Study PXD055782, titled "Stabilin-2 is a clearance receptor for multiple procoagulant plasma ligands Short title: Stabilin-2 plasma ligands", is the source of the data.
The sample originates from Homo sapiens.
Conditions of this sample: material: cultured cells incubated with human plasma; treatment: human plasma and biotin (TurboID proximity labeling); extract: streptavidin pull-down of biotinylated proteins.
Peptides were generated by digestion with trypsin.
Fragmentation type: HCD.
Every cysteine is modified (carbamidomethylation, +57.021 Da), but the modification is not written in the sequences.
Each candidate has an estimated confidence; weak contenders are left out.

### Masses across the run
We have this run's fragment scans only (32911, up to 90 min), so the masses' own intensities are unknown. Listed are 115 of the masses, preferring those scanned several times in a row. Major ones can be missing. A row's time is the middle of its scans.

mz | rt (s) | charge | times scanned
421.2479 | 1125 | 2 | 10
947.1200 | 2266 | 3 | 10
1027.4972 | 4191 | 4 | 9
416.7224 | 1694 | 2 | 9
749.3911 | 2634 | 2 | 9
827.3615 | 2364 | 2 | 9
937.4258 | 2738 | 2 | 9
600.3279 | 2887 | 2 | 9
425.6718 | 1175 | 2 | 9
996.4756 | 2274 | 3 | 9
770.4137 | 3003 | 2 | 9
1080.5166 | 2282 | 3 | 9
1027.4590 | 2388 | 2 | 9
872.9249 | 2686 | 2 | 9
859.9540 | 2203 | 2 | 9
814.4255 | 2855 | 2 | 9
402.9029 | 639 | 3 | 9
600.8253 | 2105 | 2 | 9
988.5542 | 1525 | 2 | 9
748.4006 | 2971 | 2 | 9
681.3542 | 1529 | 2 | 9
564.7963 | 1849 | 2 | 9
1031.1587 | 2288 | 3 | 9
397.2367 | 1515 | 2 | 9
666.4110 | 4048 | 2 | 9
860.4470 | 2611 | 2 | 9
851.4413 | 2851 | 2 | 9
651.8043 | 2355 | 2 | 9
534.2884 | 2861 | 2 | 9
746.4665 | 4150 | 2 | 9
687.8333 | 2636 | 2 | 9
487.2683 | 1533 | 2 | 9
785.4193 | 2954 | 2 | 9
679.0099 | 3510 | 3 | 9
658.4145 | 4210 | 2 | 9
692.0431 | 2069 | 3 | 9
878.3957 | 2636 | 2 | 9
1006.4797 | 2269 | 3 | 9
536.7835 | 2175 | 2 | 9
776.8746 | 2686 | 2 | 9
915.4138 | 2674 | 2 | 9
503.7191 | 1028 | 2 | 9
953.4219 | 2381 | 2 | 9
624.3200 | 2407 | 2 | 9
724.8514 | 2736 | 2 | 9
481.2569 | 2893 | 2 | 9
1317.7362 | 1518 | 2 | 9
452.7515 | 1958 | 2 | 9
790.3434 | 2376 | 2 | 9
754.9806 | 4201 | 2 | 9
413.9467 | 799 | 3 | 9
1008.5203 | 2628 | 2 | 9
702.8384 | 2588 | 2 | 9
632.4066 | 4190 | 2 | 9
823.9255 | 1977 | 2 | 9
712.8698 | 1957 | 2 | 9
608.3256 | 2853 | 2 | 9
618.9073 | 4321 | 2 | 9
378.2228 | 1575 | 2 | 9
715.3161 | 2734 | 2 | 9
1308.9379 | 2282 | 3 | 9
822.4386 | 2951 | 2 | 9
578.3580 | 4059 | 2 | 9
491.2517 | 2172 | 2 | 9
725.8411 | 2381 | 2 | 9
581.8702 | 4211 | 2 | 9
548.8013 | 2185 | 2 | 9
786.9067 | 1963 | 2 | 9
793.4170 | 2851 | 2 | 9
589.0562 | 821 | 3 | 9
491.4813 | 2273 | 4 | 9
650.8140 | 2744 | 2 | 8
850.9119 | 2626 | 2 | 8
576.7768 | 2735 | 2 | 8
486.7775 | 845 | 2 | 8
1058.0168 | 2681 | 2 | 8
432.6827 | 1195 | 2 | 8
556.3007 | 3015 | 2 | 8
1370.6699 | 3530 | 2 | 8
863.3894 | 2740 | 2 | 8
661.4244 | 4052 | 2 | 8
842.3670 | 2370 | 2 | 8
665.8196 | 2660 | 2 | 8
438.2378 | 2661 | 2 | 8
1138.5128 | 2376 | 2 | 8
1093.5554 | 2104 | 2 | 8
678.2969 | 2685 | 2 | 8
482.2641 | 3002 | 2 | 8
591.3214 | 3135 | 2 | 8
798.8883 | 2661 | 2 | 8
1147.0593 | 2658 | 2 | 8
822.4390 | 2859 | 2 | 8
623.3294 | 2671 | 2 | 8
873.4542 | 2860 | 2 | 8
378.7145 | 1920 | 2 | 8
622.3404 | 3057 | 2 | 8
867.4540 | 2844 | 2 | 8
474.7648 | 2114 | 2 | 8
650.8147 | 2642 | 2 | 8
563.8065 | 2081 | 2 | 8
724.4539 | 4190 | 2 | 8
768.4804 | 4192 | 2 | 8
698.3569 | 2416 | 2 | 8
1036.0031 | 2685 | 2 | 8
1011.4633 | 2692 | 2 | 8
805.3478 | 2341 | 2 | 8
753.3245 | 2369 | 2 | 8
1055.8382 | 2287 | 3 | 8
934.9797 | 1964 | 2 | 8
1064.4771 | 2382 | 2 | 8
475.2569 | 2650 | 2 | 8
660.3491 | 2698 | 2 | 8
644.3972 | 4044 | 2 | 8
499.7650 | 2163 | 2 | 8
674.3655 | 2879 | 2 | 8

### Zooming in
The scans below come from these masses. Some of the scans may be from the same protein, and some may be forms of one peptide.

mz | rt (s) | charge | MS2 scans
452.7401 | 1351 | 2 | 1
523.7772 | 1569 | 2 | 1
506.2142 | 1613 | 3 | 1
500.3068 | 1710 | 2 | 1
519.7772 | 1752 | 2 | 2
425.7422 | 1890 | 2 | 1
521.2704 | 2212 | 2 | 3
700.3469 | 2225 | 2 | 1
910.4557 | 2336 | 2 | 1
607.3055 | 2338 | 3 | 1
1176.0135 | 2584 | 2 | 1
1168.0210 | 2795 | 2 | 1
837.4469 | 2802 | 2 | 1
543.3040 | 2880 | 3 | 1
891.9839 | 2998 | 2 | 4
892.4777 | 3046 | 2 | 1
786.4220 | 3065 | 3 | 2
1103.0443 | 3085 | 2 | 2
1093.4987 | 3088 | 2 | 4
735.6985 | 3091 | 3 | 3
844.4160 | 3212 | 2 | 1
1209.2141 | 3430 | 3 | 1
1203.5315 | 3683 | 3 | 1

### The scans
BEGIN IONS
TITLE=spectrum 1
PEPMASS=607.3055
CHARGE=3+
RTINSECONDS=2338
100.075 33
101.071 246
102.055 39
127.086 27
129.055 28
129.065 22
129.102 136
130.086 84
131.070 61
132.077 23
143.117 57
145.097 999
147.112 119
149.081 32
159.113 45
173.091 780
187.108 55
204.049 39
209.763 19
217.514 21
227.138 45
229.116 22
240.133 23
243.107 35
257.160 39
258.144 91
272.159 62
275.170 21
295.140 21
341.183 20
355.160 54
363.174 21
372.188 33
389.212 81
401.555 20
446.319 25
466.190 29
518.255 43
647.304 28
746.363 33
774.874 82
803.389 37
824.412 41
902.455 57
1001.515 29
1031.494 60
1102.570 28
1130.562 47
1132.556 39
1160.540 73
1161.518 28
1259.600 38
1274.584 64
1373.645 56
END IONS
Best candidate: TAVSSELRTEVEENQK
Estimated confidence: 0.99
Annotation: 147.112: y1, 275.170: y2, 389.212: y3, 518.255: y4, 647.304: y5, 746.363: y6, 1132.556: y9, 774.874: y13²⁺, 824.412: y14²⁺, 173.091: b2, 272.159: b3, 129.102: y1-H2O, 130.086: y1-NH3, 257.160: y2-H2O, 258.144: y2-NH3, 372.188: y3-NH3, 341.183: b4-H2O, 145.097: a2, 159.113: int VS-CO, 187.108: int VS, 229.116: int EV, 243.107: int NQ, 101.071: imm. Q, 102.055: imm. E

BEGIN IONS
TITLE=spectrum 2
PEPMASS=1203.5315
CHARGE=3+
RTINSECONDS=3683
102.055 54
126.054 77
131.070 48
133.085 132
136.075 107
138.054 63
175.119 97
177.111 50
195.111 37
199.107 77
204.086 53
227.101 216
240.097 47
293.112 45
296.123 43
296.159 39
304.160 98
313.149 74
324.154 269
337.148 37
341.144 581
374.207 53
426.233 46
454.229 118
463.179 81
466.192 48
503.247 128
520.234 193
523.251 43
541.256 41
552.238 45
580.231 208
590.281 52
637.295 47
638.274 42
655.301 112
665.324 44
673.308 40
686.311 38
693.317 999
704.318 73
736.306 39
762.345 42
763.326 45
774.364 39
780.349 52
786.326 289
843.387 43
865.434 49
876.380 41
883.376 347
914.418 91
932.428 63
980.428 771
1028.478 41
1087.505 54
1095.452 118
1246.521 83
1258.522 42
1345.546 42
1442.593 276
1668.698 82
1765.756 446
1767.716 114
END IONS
Best candidate: [Gln->pyro-Glu]-QQPENISNPLYESTTSAPPEPSYDPFTDSEER
Estimated confidence: 0.99
Annotation: 175.119: y1, 304.160: y2, 520.234: y4, 736.306: y6, 883.376: y7, 980.428: y8, 1095.452: y9, 1258.522: y10, 1345.546: y11, 1442.593: y12, 786.326: y13²⁺, 1668.698: y14, 1765.756: y15, 240.097: b2, 337.148: b3, 466.192: b4, 580.231: b5, 693.317: b6, 780.349: b7, 762.345: b7-H2O, 763.326: b7-NH3, 876.380: b8-H2O, 1087.505: b10-NH3, 552.238: a5, 665.324: a6, 195.111: int PP, 199.107: int PE-CO, 227.101: int PE, 293.112: int YE, 324.154: int PPE, 341.144: int PEN, 374.207: int PLY, 454.229: int PENI, 463.179: int PSYD, 503.247: int PLYE, 541.256: int PENIS, 590.281: int PLYES, 655.301: int PENISN, 102.055: imm. E, 136.075: imm. Y

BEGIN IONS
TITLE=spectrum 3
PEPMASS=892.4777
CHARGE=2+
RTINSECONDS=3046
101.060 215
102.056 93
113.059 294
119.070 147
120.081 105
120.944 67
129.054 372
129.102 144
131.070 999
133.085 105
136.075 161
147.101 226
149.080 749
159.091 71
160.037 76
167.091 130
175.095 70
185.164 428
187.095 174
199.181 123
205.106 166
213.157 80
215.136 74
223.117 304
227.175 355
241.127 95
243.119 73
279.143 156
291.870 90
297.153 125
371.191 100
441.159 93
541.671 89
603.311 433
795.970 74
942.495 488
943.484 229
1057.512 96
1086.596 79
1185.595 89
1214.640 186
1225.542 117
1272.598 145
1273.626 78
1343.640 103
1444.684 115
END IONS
Best candidate: LLITASQDPLQ[Deamidated]PTETR
Estimated confidence: 0.95
Annotation: 603.311: y5, 942.495: y8, 1057.512: y9, 1185.595: y10, 1272.598: y11, 1343.640: y12, 1444.684: y13, 227.175: b2, 199.181: a2, 102.056: imm. E

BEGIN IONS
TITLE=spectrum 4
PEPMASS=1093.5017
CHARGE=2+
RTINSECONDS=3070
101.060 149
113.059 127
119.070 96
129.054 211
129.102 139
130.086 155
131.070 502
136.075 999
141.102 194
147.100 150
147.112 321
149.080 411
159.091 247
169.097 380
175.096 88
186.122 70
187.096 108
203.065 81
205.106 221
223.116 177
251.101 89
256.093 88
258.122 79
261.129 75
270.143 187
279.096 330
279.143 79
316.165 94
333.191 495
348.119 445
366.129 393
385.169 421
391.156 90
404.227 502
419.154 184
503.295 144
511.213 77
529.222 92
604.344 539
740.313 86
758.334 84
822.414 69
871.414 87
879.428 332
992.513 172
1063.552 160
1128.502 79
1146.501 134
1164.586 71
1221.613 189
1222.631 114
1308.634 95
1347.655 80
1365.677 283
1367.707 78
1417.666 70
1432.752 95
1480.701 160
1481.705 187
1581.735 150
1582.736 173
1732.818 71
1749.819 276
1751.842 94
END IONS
Best candidate: none found

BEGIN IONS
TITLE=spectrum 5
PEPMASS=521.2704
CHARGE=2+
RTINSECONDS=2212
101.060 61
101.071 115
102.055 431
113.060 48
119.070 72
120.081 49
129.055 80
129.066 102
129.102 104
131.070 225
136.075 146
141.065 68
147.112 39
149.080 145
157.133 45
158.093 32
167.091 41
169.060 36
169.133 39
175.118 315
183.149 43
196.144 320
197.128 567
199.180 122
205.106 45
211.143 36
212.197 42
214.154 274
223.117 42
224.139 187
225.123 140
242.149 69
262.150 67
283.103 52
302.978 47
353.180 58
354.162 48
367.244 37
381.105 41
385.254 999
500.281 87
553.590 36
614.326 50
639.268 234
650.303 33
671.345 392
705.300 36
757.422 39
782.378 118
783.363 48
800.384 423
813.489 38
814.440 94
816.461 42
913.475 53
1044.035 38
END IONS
Best candidate: QLEGNDPLR
Estimated confidence: 0.99
Annotation: 175.118: y1, 385.254: y3, 500.281: y4, 614.326: y5, 671.345: y6, 800.384: y7, 913.475: y8, 242.149: b2, 158.093: y1-NH3, 367.244: y3-H2O, 782.378: y7-H2O, 783.363: y7-NH3, 224.139: b2-H2O, 225.123: b2-NH3, 353.180: b3-H2O, 354.162: b3-NH3, 639.268: b6-H2O, 101.071: a1, 214.154: a2, 183.149: int PL-CO, 211.143: int PL, 102.055: imm. E

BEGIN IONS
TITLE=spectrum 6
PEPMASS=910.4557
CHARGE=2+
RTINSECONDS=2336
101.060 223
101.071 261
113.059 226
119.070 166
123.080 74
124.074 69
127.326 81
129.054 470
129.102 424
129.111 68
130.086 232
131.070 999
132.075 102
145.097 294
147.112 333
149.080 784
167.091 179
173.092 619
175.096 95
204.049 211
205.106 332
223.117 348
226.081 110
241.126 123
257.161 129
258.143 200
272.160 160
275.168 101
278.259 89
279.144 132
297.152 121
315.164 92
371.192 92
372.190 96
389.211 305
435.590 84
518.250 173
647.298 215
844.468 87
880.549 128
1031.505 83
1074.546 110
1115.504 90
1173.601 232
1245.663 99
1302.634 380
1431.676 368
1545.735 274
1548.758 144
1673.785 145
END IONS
Same neutral mass as scan 1, at another charge and at about the same time. Shared peaks include scan 1's b2, b3, y1, y2, y3, y4 and y5.
Best candidate: TAVSSELRTEVEENQK
Estimated confidence: 0.99
Annotation: 147.112: y1, 275.168: y2, 389.211: y3, 518.250: y4, 647.298: y5, 1245.663: y10, 1548.758: y13, 173.092: b2, 272.160: b3, 844.468: b8, 1074.546: b10, 1173.601: b11, 1302.634: b12, 1431.676: b13, 1545.735: b14, 1673.785: b15, 129.102: y1-H2O, 130.086: y1-NH3, 257.161: y2-H2O, 258.143: y2-NH3, 372.190: y3-NH3, 145.097: a2, 101.071: imm. Q, 129.111: imm. R

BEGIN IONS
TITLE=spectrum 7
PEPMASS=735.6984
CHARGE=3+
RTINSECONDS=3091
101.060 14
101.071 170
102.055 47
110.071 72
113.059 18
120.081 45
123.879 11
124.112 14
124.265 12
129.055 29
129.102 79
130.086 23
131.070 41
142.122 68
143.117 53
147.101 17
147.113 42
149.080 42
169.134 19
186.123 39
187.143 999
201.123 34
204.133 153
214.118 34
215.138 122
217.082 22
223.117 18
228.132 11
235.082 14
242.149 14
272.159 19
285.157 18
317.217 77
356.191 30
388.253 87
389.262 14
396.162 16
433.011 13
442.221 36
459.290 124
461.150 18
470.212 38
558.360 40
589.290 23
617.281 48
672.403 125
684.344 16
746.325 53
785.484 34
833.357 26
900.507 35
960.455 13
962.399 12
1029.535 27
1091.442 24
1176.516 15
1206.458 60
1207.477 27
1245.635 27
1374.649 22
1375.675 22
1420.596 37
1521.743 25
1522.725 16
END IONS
Best candidate: TIGFQHFESEEDINVAALGK
Estimated confidence: 0.99
Annotation: 147.113: y1, 204.133: y2, 317.217: y3, 388.253: y4, 459.290: y5, 558.360: y6, 672.403: y7, 785.484: y8, 900.507: y9, 1245.635: y12, 1521.743: y14, 215.138: b2, 272.159: b3, 684.344: b6, 960.455: b8, 1176.516: b10, 1420.596: b12, 129.102: y1-H2O, 130.086: y1-NH3, 186.123: y2-H2O, 187.143: a2, 214.118: int NV, 217.082: int ES, 228.132: int IN, 242.149: int VAA, 285.157: int NVA, 356.191: int NVAA, 461.150: int SEED, 470.212: int GFQH, 101.071: imm. Q, 102.055: imm. E, 110.071: imm. H, 120.081: imm. F

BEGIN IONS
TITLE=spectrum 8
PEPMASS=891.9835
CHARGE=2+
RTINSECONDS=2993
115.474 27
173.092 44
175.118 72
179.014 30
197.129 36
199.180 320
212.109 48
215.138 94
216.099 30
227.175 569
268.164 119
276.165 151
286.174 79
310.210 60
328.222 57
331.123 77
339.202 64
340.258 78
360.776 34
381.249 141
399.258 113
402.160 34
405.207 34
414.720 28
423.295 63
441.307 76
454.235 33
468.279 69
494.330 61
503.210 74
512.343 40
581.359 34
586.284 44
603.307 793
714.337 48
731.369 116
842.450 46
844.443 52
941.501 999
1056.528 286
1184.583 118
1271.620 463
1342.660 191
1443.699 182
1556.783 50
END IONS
Against scan 3, the neutral mass is about 0.99 Da lighter. The peaks in common include scan 3's b2 and y5. Moved by the same mass: scan 3's y8 to 941.501, y9 to 1056.528, y10 to 1184.583, y11 to 1271.620, y12 to 1342.660.
Best candidate: LLITASQDPLQPTETR
Estimated confidence: 0.99
Annotation: 175.118: y1, 276.165: y2, 405.207: y3, 603.307: y5, 731.369: y6, 844.443: y7, 941.501: y8, 1056.528: y9, 1184.583: y10, 1271.620: y11, 1342.660: y12, 1443.699: y13, 1556.783: y14, 227.175: b2, 340.258: b3, 441.307: b4, 512.343: b5, 842.450: b8, 586.284: y5-NH3, 714.337: y6-NH3, 423.295: b4-H2O, 494.330: b5-H2O, 581.359: b6-H2O, 199.180: a2, 173.092: int TA, 197.129: int IT-H2O, 215.138: int IT, 216.099: int SQ, 268.164: int ITA-H2O, 286.174: int ITA, 310.210: int LIT-H2O, 328.222: int LIT, 331.123: int SQD, 339.202: int PLQ, 399.258: int LITA, 402.160: int ASQD

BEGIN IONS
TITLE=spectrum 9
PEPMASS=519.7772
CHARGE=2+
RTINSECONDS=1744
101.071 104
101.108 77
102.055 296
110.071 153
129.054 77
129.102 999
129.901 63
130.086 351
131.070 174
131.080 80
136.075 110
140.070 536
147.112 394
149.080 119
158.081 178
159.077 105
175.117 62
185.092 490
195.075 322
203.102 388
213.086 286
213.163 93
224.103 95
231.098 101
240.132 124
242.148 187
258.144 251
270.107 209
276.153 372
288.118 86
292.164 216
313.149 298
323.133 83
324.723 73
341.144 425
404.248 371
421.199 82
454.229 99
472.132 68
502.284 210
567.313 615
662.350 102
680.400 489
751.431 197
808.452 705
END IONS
Best candidate: ETGALYKEK
Estimated confidence: 0.99
Annotation: 147.112: y1, 276.153: y2, 404.248: y3, 567.313: y4, 680.400: y5, 751.431: y6, 808.452: y7, 231.098: b2, 288.118: b3, 129.102: y1-H2O, 130.086: y1-NH3, 258.144: y2-H2O, 213.086: b2-H2O, 270.107: b3-H2O, 341.144: b4-H2O, 454.229: b5-H2O, 102.055: a1, 203.102: a2, 131.080: int TG-CO, 159.077: int TG, 242.148: int GAL, 292.164: int YK, 101.108: imm. K, 136.075: imm. Y

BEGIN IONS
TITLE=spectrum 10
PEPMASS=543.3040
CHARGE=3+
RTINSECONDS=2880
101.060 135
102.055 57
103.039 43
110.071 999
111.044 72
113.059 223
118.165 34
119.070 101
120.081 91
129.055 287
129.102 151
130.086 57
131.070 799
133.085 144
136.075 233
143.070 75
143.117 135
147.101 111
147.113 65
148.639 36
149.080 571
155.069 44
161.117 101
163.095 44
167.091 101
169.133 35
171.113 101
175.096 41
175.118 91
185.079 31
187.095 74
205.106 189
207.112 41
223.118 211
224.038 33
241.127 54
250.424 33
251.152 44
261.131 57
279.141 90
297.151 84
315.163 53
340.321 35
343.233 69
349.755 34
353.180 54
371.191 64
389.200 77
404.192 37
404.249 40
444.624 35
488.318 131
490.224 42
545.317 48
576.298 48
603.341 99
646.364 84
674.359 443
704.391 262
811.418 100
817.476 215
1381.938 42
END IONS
Best candidate: GRAFLEHLTDLSIR
Estimated confidence: 0.99
Annotation: 175.118: y1, 488.318: y4, 603.341: y5, 704.391: y6, 817.476: y7, 545.317: b5, 674.359: b6, 811.418: b7, 646.364: a6, 102.055: imm. E, 110.071: imm. H, 120.081: imm. F

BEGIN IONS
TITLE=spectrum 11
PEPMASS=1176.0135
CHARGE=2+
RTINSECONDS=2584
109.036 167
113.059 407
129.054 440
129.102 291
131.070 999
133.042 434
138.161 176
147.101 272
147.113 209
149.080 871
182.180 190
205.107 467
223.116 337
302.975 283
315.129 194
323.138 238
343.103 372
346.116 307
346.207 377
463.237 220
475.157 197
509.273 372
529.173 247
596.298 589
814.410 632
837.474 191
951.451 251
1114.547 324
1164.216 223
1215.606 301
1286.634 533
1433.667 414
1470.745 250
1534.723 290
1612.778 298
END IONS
Best candidate: EACANEAATM[Oxidation]ATYNQLSYAQK
Estimated confidence: 0.90
Annotation: 147.113: y1, 346.207: y3, 509.273: y4, 596.298: y5, 1114.547: y9, 1215.606: y10, 1286.634: y11, 1433.667: y12, 1534.723: y13, 129.102: y1-H2O, 951.451: y17-H2O²⁺, 343.103: b3-H2O, 529.173: b5-NH3, 315.129: int ANE, 346.116: int CAN, 475.157: int CANE, 133.042: imm. C(cam)

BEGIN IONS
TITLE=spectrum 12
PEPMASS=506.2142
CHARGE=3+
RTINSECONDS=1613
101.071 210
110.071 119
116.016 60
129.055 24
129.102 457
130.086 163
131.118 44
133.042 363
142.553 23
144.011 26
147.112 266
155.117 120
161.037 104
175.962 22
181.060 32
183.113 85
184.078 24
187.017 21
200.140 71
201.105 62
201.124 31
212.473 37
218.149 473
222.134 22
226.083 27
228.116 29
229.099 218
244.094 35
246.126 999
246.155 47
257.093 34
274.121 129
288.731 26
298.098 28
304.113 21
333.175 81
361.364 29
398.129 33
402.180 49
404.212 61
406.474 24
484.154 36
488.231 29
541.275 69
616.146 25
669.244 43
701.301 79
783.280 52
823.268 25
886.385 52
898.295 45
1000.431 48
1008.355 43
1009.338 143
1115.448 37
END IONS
Best candidate: CLQDNGQCHADAK
Estimated confidence: 0.99
Annotation: 147.112: y1, 218.149: y2, 333.175: y3, 404.212: y4, 541.275: y5, 701.301: y6, 886.385: y8, 1000.431: y9, 1115.448: y10, 274.121: b2, 402.180: b3, 129.102: y1-H2O, 130.086: y1-NH3, 200.140: y2-H2O, 201.124: y2-NH3, 133.042: a1, 246.126: a2, 244.094: int QD, 298.098: int CH, 101.071: imm. Q, 110.071: imm. H

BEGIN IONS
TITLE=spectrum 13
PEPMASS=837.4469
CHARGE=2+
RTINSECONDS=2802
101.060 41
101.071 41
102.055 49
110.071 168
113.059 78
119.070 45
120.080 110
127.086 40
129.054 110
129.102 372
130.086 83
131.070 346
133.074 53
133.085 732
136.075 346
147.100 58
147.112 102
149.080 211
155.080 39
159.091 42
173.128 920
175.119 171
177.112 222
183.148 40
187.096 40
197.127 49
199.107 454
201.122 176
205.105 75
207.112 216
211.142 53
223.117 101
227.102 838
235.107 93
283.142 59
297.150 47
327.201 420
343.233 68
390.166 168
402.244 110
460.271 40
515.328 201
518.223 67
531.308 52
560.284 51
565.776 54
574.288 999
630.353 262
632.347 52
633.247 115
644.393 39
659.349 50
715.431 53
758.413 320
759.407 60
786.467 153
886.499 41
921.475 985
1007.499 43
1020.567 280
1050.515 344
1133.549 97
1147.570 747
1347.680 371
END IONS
Best candidate: AVRSIPEYQDINLR
Estimated confidence: 0.99
Annotation: 175.119: y1, 402.244: y3, 515.328: y4, 630.353: y5, 758.413: y6, 921.475: y7, 1050.515: y8, 1147.570: y9, 574.288: y9²⁺, 1347.680: y11, 565.776: y9-NH3²⁺, 390.166: int PEY, 518.223: int PEYQ, 633.247: int PEYQD, 101.071: imm. Q, 102.055: imm. E, 136.075: imm. Y

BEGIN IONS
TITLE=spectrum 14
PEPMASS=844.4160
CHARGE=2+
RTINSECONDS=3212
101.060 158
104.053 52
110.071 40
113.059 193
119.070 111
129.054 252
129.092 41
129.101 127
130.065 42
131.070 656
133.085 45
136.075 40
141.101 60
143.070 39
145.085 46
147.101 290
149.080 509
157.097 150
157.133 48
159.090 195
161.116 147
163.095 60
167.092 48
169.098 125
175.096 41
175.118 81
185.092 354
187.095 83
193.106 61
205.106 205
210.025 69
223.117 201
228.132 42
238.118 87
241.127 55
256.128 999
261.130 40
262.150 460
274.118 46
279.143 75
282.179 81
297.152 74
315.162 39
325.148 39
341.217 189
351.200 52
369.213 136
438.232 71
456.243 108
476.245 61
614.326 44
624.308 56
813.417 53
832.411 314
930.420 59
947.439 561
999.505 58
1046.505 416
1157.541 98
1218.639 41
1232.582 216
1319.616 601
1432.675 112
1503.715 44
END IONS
Best candidate: SPAISWVN[Deamidated]NLEVDSR
Estimated confidence: 0.98
Annotation: 175.118: y1, 262.150: y2, 476.245: y4, 832.411: y7, 947.439: y8, 1046.505: y9, 1232.582: y10, 1319.616: y11, 185.092: b2, 256.128: b3, 369.213: b4, 456.243: b5, 930.420: y8-NH3, 238.118: b3-H2O, 351.200: b4-H2O, 438.232: b5-H2O, 624.308: b6-H2O, 157.097: a2, 228.132: a3, 341.217: a4, 141.101: int PA-CO, 169.098: int PA, 274.118: int SW, 282.179: int PAI, 159.090: imm. W

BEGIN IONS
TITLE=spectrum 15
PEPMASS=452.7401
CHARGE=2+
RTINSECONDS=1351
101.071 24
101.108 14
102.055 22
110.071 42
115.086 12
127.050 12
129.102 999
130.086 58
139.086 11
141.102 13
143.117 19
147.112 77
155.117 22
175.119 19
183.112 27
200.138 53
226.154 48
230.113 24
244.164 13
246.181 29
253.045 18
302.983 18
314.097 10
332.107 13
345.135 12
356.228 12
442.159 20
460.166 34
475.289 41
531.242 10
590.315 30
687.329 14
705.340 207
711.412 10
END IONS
Best candidate: AKDDTQVK
Estimated confidence: 0.99
Annotation: 147.112: y1, 246.181: y2, 475.289: y4, 590.315: y5, 705.340: y6, 200.138: b2, 531.242: b5, 129.102: y1-H2O, 130.086: y1-NH3, 356.228: y3-H2O, 687.329: y6-H2O, 183.112: b2-NH3, 314.097: int DDT-H2O, 332.107: int DDT, 460.166: int DDTQ, 101.071: imm. Q, 101.108: imm. K

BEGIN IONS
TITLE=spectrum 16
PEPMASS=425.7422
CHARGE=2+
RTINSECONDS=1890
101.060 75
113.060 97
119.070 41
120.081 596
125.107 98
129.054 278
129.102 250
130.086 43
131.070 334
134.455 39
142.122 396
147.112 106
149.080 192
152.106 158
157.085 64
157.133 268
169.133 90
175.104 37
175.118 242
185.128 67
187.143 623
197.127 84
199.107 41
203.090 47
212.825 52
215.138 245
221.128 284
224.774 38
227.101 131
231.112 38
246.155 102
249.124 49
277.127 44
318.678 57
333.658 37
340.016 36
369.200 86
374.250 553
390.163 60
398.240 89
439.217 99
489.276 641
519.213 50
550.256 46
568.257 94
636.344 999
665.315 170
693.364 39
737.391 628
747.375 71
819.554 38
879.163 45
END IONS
Best candidate: LTFDKAR
Estimated confidence: 0.99
Annotation: 175.118: y1, 246.155: y2, 374.250: y3, 489.276: y4, 636.344: y5, 318.678: y5²⁺, 737.391: y6, 369.200: y6²⁺, 215.138: b2, 197.127: b2-H2O, 187.143: a2, 221.128: int TF-CO, 231.112: int TF-H2O, 249.124: int TF, 120.081: imm. F

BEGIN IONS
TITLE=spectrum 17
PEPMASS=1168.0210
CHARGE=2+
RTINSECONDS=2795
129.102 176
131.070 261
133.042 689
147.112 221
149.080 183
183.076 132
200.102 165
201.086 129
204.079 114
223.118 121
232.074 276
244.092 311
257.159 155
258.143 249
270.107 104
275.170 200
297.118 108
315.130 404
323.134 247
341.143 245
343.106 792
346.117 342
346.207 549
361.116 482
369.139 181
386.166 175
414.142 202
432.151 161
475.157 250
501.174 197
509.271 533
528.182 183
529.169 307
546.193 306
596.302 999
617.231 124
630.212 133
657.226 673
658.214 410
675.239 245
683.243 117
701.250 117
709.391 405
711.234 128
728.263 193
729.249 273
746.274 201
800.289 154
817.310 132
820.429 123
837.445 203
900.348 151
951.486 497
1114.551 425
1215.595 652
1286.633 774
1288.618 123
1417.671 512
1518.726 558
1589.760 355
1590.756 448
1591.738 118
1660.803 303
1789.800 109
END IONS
Relative to scan 11, this peptide measures about 15.99 Da lighter. Shared peaks include scan 11's y1, y3, y4, y5, y9, y10 and y11. Moved by the same mass: that scan's y12 to 1417.671, y13 to 1518.726.
Best candidate: EACANEAATMATYNQLSYAQK
Estimated confidence: 0.99
Annotation: 147.112: y1, 275.170: y2, 346.207: y3, 509.271: y4, 596.302: y5, 709.391: y6, 837.445: y7, 951.486: y8, 1114.551: y9, 1215.595: y10, 1286.633: y11, 1417.671: y12, 1518.726: y13, 1589.760: y14, 1660.803: y15, 201.086: b2, 361.116: b3, 432.151: b4, 546.193: b5, 675.239: b6, 746.274: b7, 817.310: b8, 129.102: y1-H2O, 257.159: y2-H2O, 258.143: y2-NH3, 183.076: b2-H2O, 343.106: b3-H2O, 414.142: b4-H2O, 528.182: b5-H2O, 529.169: b5-NH3, 657.226: b6-H2O, 658.214: b6-NH3, 728.263: b7-H2O, 729.249: b7-NH3, 800.289: b8-NH3, 900.348: b9-H2O, 200.102: int AQ, 204.079: int AC-CO, 232.074: int AC, 244.092: int NE, 297.118: int ANE-H2O, 315.130: int ANE, 346.117: int CAN, 386.166: int ANEA, 475.157: int CANE, 133.042: imm. C(cam), 1590.756: y14 M+1

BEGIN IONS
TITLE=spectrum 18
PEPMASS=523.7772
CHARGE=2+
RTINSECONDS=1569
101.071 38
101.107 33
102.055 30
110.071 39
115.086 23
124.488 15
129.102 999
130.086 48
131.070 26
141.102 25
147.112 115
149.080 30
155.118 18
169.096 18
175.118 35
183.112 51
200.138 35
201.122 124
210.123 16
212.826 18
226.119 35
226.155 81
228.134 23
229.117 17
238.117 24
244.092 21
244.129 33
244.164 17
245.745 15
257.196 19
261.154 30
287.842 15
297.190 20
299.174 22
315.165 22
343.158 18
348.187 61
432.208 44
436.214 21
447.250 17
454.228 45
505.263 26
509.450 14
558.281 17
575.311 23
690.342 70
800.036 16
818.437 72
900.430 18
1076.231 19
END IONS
Best candidate: EVKDQVSNK
Estimated confidence: 0.99
Annotation: 147.112: y1, 261.154: y2, 348.187: y3, 447.250: y4, 575.311: y5, 690.342: y6, 818.437: y7, 229.117: b2, 900.430: b8, 129.102: y1-H2O, 130.086: y1-NH3, 244.129: y2-NH3, 558.281: y5-NH3, 454.228: b4-H2O, 102.055: a1, 201.122: a2, 315.165: int QVS, 343.158: int DQV, 101.071: imm. Q, 101.107: imm. K

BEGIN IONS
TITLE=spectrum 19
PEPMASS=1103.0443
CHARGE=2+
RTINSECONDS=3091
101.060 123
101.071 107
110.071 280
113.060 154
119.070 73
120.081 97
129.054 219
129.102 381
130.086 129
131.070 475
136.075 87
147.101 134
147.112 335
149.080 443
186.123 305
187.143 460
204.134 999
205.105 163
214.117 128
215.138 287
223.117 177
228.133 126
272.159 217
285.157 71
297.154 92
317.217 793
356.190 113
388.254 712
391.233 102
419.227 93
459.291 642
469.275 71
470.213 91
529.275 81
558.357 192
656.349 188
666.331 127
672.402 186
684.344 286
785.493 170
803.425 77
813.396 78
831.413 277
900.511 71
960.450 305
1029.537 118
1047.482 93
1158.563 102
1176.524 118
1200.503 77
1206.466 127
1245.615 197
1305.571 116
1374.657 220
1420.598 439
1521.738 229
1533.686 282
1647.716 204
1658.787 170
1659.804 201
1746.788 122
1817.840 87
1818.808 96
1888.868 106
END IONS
The same neutral mass as scan 7, in a different charge state and at about the same time. Shared peaks include that scan's y4, y5, y6, y7, y8, y9, y12 and y14.
Best candidate: TIGFQHFESEEDINVAALGK
Estimated confidence: 0.99
Annotation: 147.112: y1, 204.134: y2, 317.217: y3, 388.254: y4, 459.291: y5, 558.357: y6, 672.402: y7, 785.493: y8, 900.511: y9, 1245.615: y12, 1374.657: y13, 1521.738: y14, 1658.787: y15, 215.138: b2, 272.159: b3, 419.227: b4, 684.344: b6, 831.413: b7, 960.450: b8, 1047.482: b9, 1176.524: b10, 1305.571: b11, 1420.598: b12, 1533.686: b13, 1647.716: b14, 1746.788: b15, 1817.840: b16, 1888.868: b17, 129.102: y1-H2O, 130.086: y1-NH3, 186.123: y2-H2O, 529.275: b5-H2O, 666.331: b6-H2O, 813.396: b7-H2O, 187.143: a2, 391.233: a4, 656.349: a6, 214.117: int NV, 228.133: int IN, 285.157: int NVA, 356.190: int NVAA, 470.213: int GFQH, 101.071: imm. Q, 110.071: imm. H, 120.081: imm. F, 1659.804: y15 M+1

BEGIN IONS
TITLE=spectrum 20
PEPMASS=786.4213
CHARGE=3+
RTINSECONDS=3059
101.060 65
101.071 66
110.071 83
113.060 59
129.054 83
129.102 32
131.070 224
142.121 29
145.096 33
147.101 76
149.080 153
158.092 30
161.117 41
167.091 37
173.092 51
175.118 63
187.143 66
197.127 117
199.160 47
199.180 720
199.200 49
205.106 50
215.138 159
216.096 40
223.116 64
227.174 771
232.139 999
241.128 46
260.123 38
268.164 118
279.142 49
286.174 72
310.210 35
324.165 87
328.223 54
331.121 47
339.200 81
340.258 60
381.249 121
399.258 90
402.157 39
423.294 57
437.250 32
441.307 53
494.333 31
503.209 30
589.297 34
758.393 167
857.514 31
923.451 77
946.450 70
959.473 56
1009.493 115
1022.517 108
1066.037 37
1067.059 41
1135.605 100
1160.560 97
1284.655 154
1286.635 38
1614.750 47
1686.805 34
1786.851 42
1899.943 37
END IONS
Against scan 8, the neutral mass is about 574.29 Da heavier. The peaks in common include scan 8's b2, b3, b4 and y1.
Best candidate: LLITASQDPLQPTETRFVDGR
Estimated confidence: 0.90
Annotation: 175.118: y1, 232.139: y2, 589.297: y10²⁺, 758.393: y13²⁺, 923.451: y16²⁺, 1009.493: y18²⁺, 1066.037: y19²⁺, 227.174: b2, 340.258: b3, 441.307: b4, 158.092: y1-NH3, 1160.560: y10-NH3, 423.294: b4-H2O, 494.333: b5-H2O, 199.180: a2, 145.096: int TA-CO, 173.092: int TA, 187.143: int IT-CO, 197.127: int IT-H2O, 215.138: int IT, 216.096: int SQ, 260.123: int TAS, 268.164: int ITA-H2O, 286.174: int ITA, 310.210: int LIT-H2O, 328.223: int LIT, 331.121: int SQD, 339.200: int PLQ, 399.258: int LITA, 402.157: int ASQD, 101.071: imm. Q

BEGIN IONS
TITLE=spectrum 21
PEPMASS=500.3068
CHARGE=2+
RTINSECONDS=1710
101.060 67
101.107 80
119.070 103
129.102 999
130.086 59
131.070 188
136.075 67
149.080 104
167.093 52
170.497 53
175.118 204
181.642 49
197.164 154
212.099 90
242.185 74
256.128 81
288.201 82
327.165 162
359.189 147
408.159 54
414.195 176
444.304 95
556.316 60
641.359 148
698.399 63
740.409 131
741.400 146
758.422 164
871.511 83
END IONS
Best candidate: KIAAGDRLR
Estimated confidence: 0.99
Annotation: 175.118: y1, 288.201: y2, 444.304: y3, 758.422: y7, 871.511: y8, 242.185: b2, 556.316: b6, 740.409: y7-H2O, 741.400: y7-NH3, 101.107: a1

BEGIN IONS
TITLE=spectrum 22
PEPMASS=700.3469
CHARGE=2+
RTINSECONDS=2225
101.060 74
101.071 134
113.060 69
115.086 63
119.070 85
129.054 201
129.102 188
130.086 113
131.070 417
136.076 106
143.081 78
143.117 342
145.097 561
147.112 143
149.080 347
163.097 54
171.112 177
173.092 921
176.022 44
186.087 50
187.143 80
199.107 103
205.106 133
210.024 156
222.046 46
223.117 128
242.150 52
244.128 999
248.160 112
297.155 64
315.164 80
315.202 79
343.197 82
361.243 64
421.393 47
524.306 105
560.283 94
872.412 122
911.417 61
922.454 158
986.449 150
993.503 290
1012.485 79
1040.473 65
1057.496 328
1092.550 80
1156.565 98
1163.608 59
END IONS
Best candidate: TAAVANSM[Oxidation]NYLTK
Estimated confidence: 0.99
Annotation: 147.112: y1, 248.160: y2, 361.243: y3, 524.306: y4, 872.412: y7, 1057.496: y9, 1156.565: y10, 173.092: b2, 244.128: b3, 343.197: b4, 129.102: y1-H2O, 130.086: y1-NH3, 922.454: y8-CH4SO, 993.503: y9-CH4SO, 1040.473: y9-NH3, 1163.608: y11-CH4SO, 145.097: a2, 315.202: a4, 115.086: int AA-CO, 143.081: int AA, 143.117: int AV-CO, 171.112: int AV, 186.087: int AN, 242.150: int AAV, 136.076: imm. Y

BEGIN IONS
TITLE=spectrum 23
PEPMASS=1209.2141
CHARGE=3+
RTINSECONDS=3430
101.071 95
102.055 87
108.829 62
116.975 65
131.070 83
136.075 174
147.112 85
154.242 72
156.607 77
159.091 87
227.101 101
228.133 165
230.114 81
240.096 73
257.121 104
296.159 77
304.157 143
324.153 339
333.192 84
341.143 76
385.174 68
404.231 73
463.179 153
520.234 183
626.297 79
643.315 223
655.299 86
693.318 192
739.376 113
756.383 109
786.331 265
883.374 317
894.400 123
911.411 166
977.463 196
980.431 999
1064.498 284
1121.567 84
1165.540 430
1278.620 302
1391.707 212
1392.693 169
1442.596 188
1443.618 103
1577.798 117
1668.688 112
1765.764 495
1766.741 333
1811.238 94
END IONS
Compared with scan 2, this peptide measures about 17.05 Da heavier. The peaks in common include scan 2's y2, y4, y7, y8, y12, y13²⁺, y14 and y15.
Best candidate: QQPENISNPLYESTTSAPPEPSYDPFTDSEER
Estimated confidence: 0.90
Annotation: 304.157: y2, 520.234: y4, 883.374: y7, 980.431: y8, 1442.596: y12, 786.331: y13²⁺, 1668.688: y14, 1765.764: y15, 257.121: b2, 911.411: b8, 1121.567: b10, 240.096: b2-NH3, 693.318: b6-NH3, 894.400: b8-NH3, 101.071: a1, 227.101: int PE, 228.133: int NI, 324.153: int PPE, 341.143: int PEN, 463.179: int PSYD, 655.299: int PENISN, 102.055: imm. E, 136.075: imm. Y

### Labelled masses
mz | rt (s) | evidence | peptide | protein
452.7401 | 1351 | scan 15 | AKDDTQVK | UGGT1
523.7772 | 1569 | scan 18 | EVKDQVSNK | HLCS
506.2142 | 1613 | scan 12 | CLQDNGQCHADAK | STAB2
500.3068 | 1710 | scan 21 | KIAAGDRLR | UGGT1
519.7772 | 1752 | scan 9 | ETGALYKEK | UGGT1
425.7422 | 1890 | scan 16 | LTFDKAR | STAB2
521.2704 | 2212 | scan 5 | QLEGNDPLR | STAB2
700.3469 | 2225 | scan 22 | TAAVANSM[Oxidation]NYLTK | UGGT1
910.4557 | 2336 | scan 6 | TAVSSELRTEVEENQK | UGGT1
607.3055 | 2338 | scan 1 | TAVSSELRTEVEENQK | UGGT1
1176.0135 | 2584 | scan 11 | EACANEAATM[Oxidation]ATYNQLSYAQK | STAB2
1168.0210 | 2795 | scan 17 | EACANEAATMATYNQLSYAQK | STAB2
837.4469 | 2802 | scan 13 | AVRSIPEYQDINLR | HLCS
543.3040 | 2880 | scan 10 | GRAFLEHLTDLSIR | STAB2
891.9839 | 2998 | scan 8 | LLITASQDPLQPTETR | STAB2
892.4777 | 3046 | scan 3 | LLITASQDPLQ[Deamidated]PTETR | STAB2
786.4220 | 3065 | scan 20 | LLITASQDPLQPTETRFVDGR | STAB2
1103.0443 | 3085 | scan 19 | TIGFQHFESEEDINVAALGK | STAB2
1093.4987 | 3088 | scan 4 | unlabelled | -
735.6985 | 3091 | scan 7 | TIGFQHFESEEDINVAALGK | STAB2
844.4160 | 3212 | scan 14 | SPAISWVN[Deamidated]NLEVDSR | UGGT1
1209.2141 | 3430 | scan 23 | QQPENISNPLYESTTSAPPEPSYDPFTDSEER | STAB2
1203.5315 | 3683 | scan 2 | [Gln->pyro-Glu]-QQPENISNPLYESTTSAPPEPSYDPFTDSEER | STAB2

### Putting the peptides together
- Scans 1, 6, 9, 14, 15, 21 and 22: 6 peptides of UDP-glucose:glycoprotein glucosyltransferase 1 (UGGT1, Q9NYU2). These scans cover residues 257-264, 363-378, 455-469, 732-744, 1427-1435 and 1532-1540 of its 1555 residues.
- Scans 2, 3, 5, 7, 8, 10, 11, 12, 16, 17, 19, 20 and 23: 9 peptides of Stabilin-2 (STAB2, Q8WWQ8). These scans cover residues 2174-2186, 2211-2238, 2341-2354, 2405-2425 and 2489-2549 of its 2551 residues.
- Scans 13 and 18: 2 peptides of Biotin--protein ligase (HLCS, P50747). These scans cover residues 28-36 and 552-565 of its 726 residues.